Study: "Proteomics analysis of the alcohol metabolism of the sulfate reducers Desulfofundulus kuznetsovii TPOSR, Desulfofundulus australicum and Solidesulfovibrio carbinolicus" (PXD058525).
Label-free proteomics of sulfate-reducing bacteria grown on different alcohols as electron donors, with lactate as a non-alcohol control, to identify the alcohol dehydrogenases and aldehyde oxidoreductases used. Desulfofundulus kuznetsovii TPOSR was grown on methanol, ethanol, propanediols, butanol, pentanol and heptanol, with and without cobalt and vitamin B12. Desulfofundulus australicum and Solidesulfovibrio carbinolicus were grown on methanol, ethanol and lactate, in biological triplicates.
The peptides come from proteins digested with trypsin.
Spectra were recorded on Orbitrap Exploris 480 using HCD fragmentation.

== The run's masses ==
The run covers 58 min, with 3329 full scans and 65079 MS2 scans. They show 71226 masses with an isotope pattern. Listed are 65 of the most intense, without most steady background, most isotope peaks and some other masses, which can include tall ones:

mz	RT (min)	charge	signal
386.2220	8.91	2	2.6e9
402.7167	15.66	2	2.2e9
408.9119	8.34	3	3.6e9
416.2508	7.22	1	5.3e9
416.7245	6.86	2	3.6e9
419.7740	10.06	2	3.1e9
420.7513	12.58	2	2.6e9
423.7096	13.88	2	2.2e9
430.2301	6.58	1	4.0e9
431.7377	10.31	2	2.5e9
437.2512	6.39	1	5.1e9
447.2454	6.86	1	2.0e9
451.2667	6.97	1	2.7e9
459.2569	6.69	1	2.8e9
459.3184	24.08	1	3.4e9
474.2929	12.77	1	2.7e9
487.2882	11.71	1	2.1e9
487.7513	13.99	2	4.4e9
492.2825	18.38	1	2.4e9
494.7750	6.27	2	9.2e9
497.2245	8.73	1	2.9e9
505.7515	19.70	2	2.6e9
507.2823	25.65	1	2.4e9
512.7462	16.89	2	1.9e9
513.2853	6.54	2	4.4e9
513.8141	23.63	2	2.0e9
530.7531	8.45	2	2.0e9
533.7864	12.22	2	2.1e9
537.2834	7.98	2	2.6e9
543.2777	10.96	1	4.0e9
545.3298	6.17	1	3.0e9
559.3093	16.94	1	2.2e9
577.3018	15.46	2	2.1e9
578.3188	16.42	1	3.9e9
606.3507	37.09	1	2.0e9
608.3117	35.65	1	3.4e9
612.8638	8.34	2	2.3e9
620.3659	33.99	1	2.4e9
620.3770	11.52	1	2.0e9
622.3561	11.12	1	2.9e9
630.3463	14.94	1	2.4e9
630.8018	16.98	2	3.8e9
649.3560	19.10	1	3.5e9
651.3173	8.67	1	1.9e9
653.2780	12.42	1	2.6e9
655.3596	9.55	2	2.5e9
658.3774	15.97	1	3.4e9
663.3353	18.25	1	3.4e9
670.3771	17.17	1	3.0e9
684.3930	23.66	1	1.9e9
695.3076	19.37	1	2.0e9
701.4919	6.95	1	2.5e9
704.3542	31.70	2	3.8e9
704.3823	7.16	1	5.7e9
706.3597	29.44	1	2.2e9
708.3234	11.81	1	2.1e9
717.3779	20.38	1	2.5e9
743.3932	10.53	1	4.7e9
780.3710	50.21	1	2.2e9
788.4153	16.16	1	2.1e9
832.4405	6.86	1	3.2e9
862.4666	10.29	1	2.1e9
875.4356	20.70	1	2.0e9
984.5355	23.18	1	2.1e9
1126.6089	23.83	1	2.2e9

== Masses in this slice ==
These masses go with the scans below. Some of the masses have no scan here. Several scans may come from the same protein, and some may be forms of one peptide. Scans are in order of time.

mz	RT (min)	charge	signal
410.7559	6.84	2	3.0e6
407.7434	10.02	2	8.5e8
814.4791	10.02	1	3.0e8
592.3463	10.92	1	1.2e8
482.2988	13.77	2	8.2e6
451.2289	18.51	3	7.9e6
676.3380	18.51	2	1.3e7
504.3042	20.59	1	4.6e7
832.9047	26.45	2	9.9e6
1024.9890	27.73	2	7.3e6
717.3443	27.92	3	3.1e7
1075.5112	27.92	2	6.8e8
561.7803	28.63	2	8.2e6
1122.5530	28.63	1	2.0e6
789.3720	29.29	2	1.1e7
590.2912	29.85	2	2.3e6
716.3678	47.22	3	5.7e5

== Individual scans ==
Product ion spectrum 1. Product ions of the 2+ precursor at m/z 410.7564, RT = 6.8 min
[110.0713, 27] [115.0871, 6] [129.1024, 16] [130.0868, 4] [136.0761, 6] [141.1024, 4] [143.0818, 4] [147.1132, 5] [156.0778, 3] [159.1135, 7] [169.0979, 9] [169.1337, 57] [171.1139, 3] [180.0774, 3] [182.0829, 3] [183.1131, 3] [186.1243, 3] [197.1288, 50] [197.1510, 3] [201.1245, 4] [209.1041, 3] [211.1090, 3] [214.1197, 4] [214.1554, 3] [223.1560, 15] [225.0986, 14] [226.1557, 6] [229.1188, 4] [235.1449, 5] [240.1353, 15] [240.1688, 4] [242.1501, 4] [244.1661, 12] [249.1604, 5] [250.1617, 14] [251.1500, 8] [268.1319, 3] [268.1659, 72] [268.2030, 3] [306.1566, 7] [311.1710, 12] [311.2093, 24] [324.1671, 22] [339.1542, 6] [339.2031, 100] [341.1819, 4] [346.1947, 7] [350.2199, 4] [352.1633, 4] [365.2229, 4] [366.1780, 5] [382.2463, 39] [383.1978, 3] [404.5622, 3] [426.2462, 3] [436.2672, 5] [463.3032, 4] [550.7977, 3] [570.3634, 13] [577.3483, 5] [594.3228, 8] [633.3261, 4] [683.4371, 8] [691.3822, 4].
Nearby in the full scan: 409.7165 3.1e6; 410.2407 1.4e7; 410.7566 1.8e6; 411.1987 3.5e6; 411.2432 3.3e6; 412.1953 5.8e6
Fragment matches: none
Potential peptides: no reliable match

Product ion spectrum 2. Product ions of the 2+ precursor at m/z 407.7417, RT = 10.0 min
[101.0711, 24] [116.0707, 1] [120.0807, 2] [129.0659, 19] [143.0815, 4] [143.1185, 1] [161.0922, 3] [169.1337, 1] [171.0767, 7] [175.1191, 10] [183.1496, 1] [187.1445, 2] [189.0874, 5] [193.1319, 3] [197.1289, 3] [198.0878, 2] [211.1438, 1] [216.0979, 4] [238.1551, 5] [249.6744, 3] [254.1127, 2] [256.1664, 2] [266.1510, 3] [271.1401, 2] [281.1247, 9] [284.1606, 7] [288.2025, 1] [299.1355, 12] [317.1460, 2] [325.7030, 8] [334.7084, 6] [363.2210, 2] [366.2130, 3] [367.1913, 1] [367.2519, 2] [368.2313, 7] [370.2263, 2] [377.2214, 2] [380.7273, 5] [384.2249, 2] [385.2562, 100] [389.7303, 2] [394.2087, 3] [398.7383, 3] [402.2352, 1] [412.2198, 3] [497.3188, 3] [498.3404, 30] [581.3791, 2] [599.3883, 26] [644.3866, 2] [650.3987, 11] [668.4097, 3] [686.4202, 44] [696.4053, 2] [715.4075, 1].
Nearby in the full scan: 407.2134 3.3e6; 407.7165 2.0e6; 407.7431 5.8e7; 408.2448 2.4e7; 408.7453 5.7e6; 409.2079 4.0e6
Fragment matches: y1 (175.12), y2 (288.20), y3 (385.26), y4 (498.34), y4^2 (249.67), y5 (599.39), y6 (686.42), b2 (129.07), b3 (216.10), b4 (317.15), y3-NH3 (368.23), y5-H2O (581.38), y6-H2O (668.41), y6-H2O^2 (334.71), y7-H2O^2 (370.23), b3-H2O (198.09), b4-H2O (299.14), b5-H2O (412.22), a2 (101.07), parent-H2O^2 (398.74), int ST-CO (161.09), int ST-H2O (171.08), int IP-CO (183.15), int ST (189.09), int IP (211.14)
Potential peptides: {"GASTIPLR": "confident, 99%"}

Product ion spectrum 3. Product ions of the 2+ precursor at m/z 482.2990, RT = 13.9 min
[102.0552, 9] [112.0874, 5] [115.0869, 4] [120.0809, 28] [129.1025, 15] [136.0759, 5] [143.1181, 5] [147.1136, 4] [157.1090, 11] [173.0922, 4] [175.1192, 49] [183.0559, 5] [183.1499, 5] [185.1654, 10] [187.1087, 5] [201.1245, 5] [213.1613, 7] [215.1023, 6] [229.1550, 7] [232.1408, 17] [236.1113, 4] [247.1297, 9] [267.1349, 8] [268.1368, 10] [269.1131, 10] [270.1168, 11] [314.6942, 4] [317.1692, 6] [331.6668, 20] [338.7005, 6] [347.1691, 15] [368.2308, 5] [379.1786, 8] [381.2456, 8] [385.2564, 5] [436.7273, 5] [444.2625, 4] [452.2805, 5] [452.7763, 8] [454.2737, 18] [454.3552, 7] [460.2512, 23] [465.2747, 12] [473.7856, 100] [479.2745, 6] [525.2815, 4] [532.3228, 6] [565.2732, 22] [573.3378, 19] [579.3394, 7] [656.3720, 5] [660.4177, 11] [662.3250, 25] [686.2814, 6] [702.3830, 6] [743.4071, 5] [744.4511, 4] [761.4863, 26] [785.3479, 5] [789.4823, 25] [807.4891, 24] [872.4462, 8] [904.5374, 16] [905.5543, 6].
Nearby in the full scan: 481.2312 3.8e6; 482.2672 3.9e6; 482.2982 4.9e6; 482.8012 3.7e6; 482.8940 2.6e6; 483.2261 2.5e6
Fragment matches: y1 (175.12), y3 (385.26), y4 (532.32), y5 (660.42), y6 (807.49), b4 (579.34), b5^2 (338.70), b6 (789.48), y1-H2O (157.11), y3-NH3 (368.23), a6 (761.49), parent-NH3^2 (473.79), imm. R-NH3 (112.09), imm. F (120.08)
Potential peptides: {"RFKFPIR": "probable, 95%"}

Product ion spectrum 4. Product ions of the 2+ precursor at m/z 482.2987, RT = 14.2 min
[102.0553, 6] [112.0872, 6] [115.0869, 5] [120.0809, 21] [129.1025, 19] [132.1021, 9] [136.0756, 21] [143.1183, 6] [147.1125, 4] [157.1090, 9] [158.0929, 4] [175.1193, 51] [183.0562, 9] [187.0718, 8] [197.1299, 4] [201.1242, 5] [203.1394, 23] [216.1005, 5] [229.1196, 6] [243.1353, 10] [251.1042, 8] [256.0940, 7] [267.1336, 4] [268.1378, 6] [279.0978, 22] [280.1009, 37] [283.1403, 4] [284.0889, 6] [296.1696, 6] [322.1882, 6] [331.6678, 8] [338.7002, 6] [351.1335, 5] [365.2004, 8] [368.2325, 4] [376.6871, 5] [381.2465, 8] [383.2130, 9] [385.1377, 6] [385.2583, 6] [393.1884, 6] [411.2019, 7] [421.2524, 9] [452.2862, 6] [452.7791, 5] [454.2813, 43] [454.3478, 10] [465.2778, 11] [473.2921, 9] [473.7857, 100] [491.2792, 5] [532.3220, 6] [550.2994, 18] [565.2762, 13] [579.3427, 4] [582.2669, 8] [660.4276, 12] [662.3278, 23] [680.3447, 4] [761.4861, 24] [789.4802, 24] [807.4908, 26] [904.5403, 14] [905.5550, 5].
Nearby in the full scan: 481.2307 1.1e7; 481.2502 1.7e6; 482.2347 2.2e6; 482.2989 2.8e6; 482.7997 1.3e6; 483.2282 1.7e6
Same precursor as scan 3 and at about the same time. The peaks in common include that scan's b4, b5^2, b6, y1, y3, y4, y5 and y6.
Fragment matches: y1 (175.12), y3 (385.26), y4 (532.32), y5 (660.43), y6 (807.49), b4 (579.34), b5^2 (338.70), b6 (789.48), y1-H2O (157.11), y1-NH3 (158.09), y3-NH3 (368.23), a6 (761.49), parent-H2O^2 (473.29), parent-NH3^2 (473.79), imm. R-NH3 (112.09), imm. F (120.08)
Potential peptides: {"RFKFPIR": "probable, 95%"}

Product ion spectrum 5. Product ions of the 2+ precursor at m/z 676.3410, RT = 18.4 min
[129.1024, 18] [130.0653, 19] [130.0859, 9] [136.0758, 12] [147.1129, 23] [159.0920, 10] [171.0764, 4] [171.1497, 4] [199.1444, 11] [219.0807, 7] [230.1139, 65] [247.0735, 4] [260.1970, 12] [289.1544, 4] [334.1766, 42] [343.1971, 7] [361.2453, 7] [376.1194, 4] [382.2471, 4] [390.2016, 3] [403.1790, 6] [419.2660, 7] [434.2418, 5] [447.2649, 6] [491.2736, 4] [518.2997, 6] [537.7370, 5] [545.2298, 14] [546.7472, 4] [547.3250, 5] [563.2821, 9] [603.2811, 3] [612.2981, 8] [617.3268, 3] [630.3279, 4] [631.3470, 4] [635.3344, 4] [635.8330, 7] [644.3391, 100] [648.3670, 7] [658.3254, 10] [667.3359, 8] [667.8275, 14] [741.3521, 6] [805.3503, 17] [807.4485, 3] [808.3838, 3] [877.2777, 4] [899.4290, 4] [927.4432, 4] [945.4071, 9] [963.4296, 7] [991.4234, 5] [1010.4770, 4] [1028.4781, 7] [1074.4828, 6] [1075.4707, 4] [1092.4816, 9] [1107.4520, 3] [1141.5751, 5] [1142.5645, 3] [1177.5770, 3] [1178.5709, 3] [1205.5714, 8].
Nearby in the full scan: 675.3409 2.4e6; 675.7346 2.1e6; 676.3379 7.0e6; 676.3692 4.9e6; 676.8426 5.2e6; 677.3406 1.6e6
Fragment matches: y1 (147.11), y2 (260.20), y3 (361.25), y4 (547.33), y6 (807.45), b5 (545.23), b6 (658.33), b7 (805.35), b7^2 (403.18), b8 (991.42), b9 (1092.48), b9^2 (546.75), b10 (1205.57), b10^2 (603.28), y1-H2O (129.10), y1-NH3 (130.09), y10-H2O (1177.58), b7-CH4SO (741.35), b9-CH4SO (1028.48), b9-H2O (1074.48), b9-NH3 (1075.47), b9-H2O^2 (537.74), parent-CH4SO^2 (644.34), parent-H2O^2 (667.34), parent-NH3^2 (667.83), imm. W (159.09), y10-H2O M+1 (1178.57)
Potential peptides: {"RGSEDIM[Oxidation]WTIK": "confident, 99%"}

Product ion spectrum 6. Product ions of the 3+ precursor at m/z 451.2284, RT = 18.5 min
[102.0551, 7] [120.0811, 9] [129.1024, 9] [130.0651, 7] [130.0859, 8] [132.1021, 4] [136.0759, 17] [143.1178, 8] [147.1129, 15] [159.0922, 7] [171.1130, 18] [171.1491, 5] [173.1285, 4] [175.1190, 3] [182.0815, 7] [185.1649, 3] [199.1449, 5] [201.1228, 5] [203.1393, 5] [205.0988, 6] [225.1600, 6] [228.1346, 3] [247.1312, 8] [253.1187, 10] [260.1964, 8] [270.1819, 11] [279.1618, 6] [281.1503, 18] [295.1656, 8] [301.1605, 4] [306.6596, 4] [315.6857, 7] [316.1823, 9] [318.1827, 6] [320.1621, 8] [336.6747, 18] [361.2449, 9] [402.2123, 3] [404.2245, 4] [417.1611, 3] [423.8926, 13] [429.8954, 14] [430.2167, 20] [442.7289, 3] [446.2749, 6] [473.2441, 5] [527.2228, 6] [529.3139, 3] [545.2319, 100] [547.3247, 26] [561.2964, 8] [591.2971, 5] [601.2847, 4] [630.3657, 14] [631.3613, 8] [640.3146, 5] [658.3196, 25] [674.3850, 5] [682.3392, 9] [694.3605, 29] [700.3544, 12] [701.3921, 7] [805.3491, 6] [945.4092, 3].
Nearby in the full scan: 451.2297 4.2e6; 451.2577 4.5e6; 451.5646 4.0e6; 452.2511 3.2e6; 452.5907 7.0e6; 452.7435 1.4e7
Same neutral mass as scan 5, at another charge and at about the same time. Recurring here: scan 5's b5, b6, b7, y1, y2, y3 and y4.
Fragment matches: y1 (147.11), y2 (260.20), y3 (361.24), y4 (547.32), y5 (694.36), y6^2 (404.22), b3 (301.16), b5 (545.23), b6 (658.32), b7 (805.35), y1-H2O (129.10), y1-NH3 (130.09), y4-H2O (529.31), y5-CH4SO (630.37), b5-H2O (527.22), parent-CH4SO^3 (429.90), imm. E (102.06), imm. W (159.09)
Potential peptides: {"RGSEDIM[Oxidation]WTIK": "confident, 99%"}

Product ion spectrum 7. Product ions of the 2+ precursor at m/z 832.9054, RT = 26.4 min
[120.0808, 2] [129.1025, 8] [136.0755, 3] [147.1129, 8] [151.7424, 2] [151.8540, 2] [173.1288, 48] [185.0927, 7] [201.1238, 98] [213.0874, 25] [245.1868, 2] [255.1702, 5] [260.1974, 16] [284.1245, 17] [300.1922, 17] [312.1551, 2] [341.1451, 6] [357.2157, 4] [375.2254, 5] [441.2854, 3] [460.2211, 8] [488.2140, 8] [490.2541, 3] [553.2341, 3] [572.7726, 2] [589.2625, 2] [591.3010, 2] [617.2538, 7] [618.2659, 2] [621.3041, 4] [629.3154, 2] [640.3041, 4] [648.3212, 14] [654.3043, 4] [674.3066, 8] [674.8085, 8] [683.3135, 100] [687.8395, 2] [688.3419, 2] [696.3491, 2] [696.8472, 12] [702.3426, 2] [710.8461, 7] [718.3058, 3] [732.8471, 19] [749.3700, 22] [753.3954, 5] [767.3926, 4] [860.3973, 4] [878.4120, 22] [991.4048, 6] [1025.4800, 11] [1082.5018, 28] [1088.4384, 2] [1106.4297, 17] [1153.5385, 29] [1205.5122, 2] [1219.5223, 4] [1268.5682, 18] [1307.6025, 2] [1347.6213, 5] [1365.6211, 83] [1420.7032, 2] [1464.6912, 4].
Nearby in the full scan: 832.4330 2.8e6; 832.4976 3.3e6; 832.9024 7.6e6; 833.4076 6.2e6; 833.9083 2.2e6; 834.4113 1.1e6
Fragment matches: y1 (147.11), y2 (260.20), y3 (375.23), y4 (490.25), y5 (591.30), y6 (648.32), y7 (749.37), y8 (878.41), y9 (1025.48), y10 (1082.50), y11 (1153.54), y12 (1268.57), y13 (1365.62), y13^2 (683.31), y14 (1464.69), y14^2 (732.85), b2 (201.12), b3 (300.19), y1-H2O (129.10), y3-H2O (357.22), y8-H2O (860.40), y13-H2O (1347.62), y13-H2O^2 (674.31), a2 (173.13), int PD-CO (185.09), int PD (213.09), int PDA (284.12), int VPD (312.16), int PDAG (341.15), int PDAGF (488.21), int PDAGFE (617.25), imm. F (120.08), y13-H2O^2 M+1 (674.81)
Potential peptides: {"SIVPDAGFETGTDDLK": "confident, 99%"}

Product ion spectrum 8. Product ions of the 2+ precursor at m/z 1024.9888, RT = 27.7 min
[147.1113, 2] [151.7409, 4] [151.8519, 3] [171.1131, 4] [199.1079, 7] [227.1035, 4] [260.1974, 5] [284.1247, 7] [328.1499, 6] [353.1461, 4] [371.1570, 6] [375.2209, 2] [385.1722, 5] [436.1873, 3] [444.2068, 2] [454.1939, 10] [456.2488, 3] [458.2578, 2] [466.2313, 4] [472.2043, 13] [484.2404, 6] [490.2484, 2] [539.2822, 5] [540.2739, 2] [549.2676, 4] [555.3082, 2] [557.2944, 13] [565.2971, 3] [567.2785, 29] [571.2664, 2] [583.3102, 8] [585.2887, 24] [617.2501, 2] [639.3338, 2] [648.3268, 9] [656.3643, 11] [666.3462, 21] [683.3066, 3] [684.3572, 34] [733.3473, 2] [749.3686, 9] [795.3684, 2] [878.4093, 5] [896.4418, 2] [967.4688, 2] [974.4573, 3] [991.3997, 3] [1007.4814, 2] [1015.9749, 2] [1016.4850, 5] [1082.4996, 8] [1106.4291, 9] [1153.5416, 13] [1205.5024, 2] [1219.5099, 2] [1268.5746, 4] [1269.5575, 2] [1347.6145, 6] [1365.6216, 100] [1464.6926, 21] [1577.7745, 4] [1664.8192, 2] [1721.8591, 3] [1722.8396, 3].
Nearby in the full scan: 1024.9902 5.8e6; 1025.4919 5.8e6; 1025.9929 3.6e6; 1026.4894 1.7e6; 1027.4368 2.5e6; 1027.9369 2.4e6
Relative to scan 7, the neutral mass is about 384.17 Da heavier. The peaks in common include scan 7's y7, y8, y10, y11, y12, y13, y13^2 and y14. Moved by the same mass: that scan's b2 to 585.29 (b6 here), b3 to 684.36 (b7 here).
Fragment matches: y1 (147.11), y2 (260.20), y3 (375.22), y4 (490.25), y6 (648.33), y7 (749.37), y8 (878.41), y10 (1082.50), y11 (1153.54), y12 (1268.57), y13 (1365.62), y13^2 (683.31), y14 (1464.69), y15 (1577.77), y16 (1664.82), y19^2 (974.46), b2 (199.11), b3 (328.15), b4 (385.17), b5 (472.20), b6 (585.29), b7 (684.36), b9 (896.44), b10 (967.47), y9-H2O (1007.48), y13-H2O (1347.61), b5-H2O (454.19), b6-H2O (567.28), b7-H2O (666.35), a2 (171.11), a5 (444.21), a6 (557.29), a7 (656.36), parent-H2O^2 (1015.97), parent-NH3^2 (1016.49), int PE (227.10), int PEG (284.12), int PEGS (371.16), int PEGSI (484.24), int PEGSIV (583.31)
Potential peptides: {"TPEGSIVPDAGFETGTDDLK": "confident, 99%"}

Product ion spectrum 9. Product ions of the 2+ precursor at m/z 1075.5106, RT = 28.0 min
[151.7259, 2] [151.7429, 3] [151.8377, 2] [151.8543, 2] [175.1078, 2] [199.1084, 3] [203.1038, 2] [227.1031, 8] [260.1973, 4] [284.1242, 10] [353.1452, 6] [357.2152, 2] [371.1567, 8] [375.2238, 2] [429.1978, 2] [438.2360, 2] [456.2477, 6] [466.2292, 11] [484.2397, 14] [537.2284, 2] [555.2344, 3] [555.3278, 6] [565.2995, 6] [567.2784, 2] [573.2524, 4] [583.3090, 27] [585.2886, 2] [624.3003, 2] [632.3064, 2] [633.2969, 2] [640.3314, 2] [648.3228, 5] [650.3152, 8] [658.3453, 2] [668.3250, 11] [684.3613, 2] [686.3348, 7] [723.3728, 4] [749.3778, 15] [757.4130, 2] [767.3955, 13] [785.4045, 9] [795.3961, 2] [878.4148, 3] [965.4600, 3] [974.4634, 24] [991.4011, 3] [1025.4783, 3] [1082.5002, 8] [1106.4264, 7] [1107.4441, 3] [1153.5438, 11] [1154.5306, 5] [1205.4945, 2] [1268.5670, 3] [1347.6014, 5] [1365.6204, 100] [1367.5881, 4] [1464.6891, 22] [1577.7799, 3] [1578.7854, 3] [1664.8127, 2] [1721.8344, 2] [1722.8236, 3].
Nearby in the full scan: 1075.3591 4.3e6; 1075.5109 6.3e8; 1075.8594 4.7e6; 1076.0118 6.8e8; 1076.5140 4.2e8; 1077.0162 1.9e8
Against scan 8, this peptide measures about 101.04 Da heavier. The peaks in common include scan 8's y10, y11, y12, y13, y14, y15, y16 and y19^2. Shifted by that mass: that scan's b3 to 429.20 (b4 here), b5 to 573.25 (b6 here), b6 to 686.33 (b7 here), b7 to 785.40 (b8 here).
Fragment matches: y2 (260.20), y3 (375.22), y6 (648.32), y7 (749.38), y8 (878.41), y9 (1025.48), y10 (1082.50), y11 (1153.54), y12 (1268.57), y13 (1365.62), y14 (1464.69), y15 (1577.78), y16 (1664.81), y17 (1721.83), y19^2 (974.46), b2 (203.10), b4 (429.20), b6 (573.25), b7 (686.33), b8 (785.40), y3-H2O (357.22), y13-H2O (1347.60), y19-H2O^2 (965.46), b6-H2O (555.23), b7-H2O (668.33), b8-H2O (767.40), a2 (175.11), a7 (658.35), a8 (757.41), int TP (199.11), int PE (227.10), int PEG (284.12), int PEGS (371.16), int PEGSI (484.24), int PEGSIV (583.31), y15 M+1 (1578.79), y17 M+1 (1722.82)
Potential peptides: {"TTPEGSIVPDAGFETGTDDLK": "confident, 99%"}

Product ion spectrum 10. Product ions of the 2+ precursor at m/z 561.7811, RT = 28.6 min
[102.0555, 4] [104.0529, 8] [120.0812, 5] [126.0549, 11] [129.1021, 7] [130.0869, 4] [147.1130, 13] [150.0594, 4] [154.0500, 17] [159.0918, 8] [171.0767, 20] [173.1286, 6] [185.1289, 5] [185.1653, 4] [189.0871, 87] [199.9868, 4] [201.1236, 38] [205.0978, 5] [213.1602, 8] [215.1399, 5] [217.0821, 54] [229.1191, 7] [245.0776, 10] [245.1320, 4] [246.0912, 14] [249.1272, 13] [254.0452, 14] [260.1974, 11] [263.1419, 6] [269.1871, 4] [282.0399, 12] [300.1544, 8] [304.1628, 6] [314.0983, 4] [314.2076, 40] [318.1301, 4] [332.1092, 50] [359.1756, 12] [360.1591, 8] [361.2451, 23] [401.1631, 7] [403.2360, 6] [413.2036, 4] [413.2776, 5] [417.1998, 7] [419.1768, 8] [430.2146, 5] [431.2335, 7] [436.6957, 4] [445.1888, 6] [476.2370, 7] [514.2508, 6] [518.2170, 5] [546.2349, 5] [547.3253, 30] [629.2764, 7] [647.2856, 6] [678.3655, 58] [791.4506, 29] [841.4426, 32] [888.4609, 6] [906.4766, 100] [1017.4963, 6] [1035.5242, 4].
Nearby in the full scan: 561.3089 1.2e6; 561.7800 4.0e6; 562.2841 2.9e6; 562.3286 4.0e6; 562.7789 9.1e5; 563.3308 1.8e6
Relative to scan 6, the neutral mass is about 229.12 Da lighter. Recurring here: that scan's y1, y2, y3 and y4.
Fragment matches: y1 (147.11), y2 (260.20), y3 (361.25), y4 (547.33), y5 (678.37), y6 (791.45), y7 (906.48), y8 (1035.52), b2 (217.08), b3 (332.11), b4 (445.19), y1-H2O (129.10), y1-NH3 (130.09), y7-H2O (888.46), b3-H2O (314.10), a2 (189.09), a4 (417.20), int DI-CO (201.12), int TI (215.14), int DI (229.12), int ED (245.08), int IM (245.13), int MW (318.13), int DIM (360.16), int MWT-H2O (401.16), int MWT (419.18), int DIMW (546.23), imm. E (102.06), imm. M (104.05), imm. W (159.09)
Potential peptides: {"SEDIMWTIK": "confident, 99%"}

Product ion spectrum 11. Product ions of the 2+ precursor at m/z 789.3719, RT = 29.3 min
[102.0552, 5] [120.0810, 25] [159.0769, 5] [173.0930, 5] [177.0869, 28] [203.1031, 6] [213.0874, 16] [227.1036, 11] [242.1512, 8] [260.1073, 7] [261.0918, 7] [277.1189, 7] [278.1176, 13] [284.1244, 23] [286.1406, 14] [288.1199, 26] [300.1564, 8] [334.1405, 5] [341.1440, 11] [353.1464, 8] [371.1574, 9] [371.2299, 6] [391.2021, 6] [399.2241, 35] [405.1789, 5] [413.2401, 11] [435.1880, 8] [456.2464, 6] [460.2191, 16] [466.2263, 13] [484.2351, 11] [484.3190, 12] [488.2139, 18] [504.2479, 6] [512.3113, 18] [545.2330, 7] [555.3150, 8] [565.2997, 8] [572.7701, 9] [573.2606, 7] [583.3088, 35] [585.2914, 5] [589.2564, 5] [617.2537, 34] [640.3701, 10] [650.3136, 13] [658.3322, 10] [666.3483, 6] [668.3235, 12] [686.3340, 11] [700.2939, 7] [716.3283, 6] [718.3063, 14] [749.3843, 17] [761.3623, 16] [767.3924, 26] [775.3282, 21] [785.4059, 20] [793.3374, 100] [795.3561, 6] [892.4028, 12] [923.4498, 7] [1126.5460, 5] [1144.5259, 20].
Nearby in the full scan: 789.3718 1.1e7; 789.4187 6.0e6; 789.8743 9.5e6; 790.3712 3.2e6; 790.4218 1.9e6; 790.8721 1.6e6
Compared with scan 9, the neutral mass is about 572.28 Da lighter. Shared peaks include that scan's b2, b6, b7 and b8. Shifted by that mass: scan 9's y13 to 793.34 (y8 here), y14 to 892.40 (y9 here).
Fragment matches: y2 (177.09), y8 (793.34), y9 (892.40), b2 (203.10), b3 (300.16), b6 (573.26), b7 (686.33), b8 (785.41), y2-H2O (159.08), y3-H2O (288.12), y4-H2O (435.19), y8-H2O (775.33), b7-H2O (668.32), b8-H2O (767.39), int PEG (284.12), int GFE (334.14), int PDAG (341.14), int PEGS (371.16), int AGFE (405.18), int PDAGF (488.21), int PEGSIV (583.31), int PDAGFE (617.25), imm. E (102.06), imm. F (120.08)
Potential peptides: {"TTPEGSIVPDAGFETG": "probable, 90%"}

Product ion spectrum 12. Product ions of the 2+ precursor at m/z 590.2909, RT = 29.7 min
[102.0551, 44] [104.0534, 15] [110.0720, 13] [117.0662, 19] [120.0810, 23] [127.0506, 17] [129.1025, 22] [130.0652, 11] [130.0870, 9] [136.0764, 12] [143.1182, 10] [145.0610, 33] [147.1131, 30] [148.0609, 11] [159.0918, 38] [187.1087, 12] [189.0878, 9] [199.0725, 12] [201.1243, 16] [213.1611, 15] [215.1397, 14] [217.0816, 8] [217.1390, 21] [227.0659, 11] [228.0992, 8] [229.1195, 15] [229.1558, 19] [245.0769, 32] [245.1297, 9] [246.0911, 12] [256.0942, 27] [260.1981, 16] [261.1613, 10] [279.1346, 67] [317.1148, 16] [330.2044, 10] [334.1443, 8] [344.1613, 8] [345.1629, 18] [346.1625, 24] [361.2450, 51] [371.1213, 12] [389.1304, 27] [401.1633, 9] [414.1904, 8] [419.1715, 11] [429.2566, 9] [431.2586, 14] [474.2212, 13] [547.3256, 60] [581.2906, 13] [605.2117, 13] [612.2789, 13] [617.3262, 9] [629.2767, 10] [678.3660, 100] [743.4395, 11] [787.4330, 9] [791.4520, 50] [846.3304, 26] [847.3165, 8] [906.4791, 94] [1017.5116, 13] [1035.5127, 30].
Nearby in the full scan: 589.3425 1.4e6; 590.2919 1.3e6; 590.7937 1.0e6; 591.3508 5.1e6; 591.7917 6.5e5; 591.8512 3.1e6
Against scan 10, this peptide measures about 57.02 Da heavier. Shared peaks include that scan's y1, y2, y3, y4, y5, y6, y7 and y8. Shifted by that mass: that scan's b3 to 389.13 (b4 here).
Fragment matches: y1 (147.11), y2 (260.20), y3 (361.25), y4 (547.33), y5 (678.37), y6 (791.45), y7 (906.48), y8 (1035.51), b2 (145.06), b4 (389.13), y1-H2O (129.10), y1-NH3 (130.09), y8-H2O (1017.51), b2-H2O (127.05), b3-H2O (256.09), b4-H2O (371.12), a2 (117.07), parent-H2O^2 (581.29), int SE-CO (189.09), int SE-H2O (199.07), int DI-CO (201.12), int TI (215.14), int SE (217.08), int ED-H2O (227.07), int DI (229.12), int ED (245.08), imm. E (102.06), imm. M (104.05), imm. W (159.09)
Potential peptides: {"GSEDIMWTIK": "confident, 99%"}

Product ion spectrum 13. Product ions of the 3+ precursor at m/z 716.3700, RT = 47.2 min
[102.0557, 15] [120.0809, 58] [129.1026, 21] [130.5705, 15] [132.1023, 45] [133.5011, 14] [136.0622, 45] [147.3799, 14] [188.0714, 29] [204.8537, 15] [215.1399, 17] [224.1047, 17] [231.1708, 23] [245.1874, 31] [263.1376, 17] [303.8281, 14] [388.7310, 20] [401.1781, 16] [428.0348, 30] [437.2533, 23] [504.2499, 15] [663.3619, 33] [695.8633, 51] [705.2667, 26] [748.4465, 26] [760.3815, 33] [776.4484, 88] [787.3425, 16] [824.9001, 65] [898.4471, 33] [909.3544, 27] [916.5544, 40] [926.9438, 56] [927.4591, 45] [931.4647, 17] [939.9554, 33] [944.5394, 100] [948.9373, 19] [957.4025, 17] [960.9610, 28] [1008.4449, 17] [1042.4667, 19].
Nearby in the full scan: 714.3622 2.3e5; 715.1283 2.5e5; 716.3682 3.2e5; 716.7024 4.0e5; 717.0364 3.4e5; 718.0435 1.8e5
Fragment matches: none
Potential peptides: unidentified

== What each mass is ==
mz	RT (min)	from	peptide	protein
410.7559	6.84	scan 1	no label	-
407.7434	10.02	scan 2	GASTIPLR	Dissimilatory adenylylsulfate reductase beta subunit (A0A1M6L4Y0)
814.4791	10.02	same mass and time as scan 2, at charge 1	GASTIPLR	Dissimilatory adenylylsulfate reductase beta subunit (A0A1M6L4Y0)
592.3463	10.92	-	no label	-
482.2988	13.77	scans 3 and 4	RFKFPIR	Dissimilatory adenylylsulfate reductase beta subunit (A0A1M6L4Y0)
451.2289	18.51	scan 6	RGSEDIM[Oxidation]WTIK	Dissimilatory adenylylsulfate reductase beta subunit (A0A1M6L4Y0)
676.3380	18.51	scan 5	RGSEDIM[Oxidation]WTIK	Dissimilatory adenylylsulfate reductase beta subunit (A0A1M6L4Y0)
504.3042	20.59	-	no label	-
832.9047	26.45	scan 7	SIVPDAGFETGTDDLK	Dissimilatory adenylylsulfate reductase beta subunit (A0A1M6L4Y0)
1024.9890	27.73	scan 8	TPEGSIVPDAGFETGTDDLK	Dissimilatory adenylylsulfate reductase beta subunit (A0A1M6L4Y0)
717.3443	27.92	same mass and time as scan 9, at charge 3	TTPEGSIVPDAGFETGTDDLK	Dissimilatory adenylylsulfate reductase beta subunit (A0A1M6L4Y0)
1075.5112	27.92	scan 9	TTPEGSIVPDAGFETGTDDLK	Dissimilatory adenylylsulfate reductase beta subunit (A0A1M6L4Y0)
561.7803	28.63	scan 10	SEDIMWTIK	Dissimilatory adenylylsulfate reductase beta subunit (A0A1M6L4Y0)
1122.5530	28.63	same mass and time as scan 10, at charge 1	SEDIMWTIK	Dissimilatory adenylylsulfate reductase beta subunit (A0A1M6L4Y0)
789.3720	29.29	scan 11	TTPEGSIVPDAGFETG	Dissimilatory adenylylsulfate reductase beta subunit (A0A1M6L4Y0)
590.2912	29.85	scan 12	GSEDIMWTIK	Dissimilatory adenylylsulfate reductase beta subunit (A0A1M6L4Y0)
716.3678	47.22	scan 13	no label	-

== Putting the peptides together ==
- Scans 2, 3, 4, 5, 6, 7, 8, 9, 10, 11 and 12: 9 peptides of Dissimilatory adenylylsulfate reductase beta subunit (SAMN02745219_03057, A0A1M6L4Y0, Desulfofundulus thermosubterraneus). These scans cover residues 74-91 and 99-126 of its 146 residues.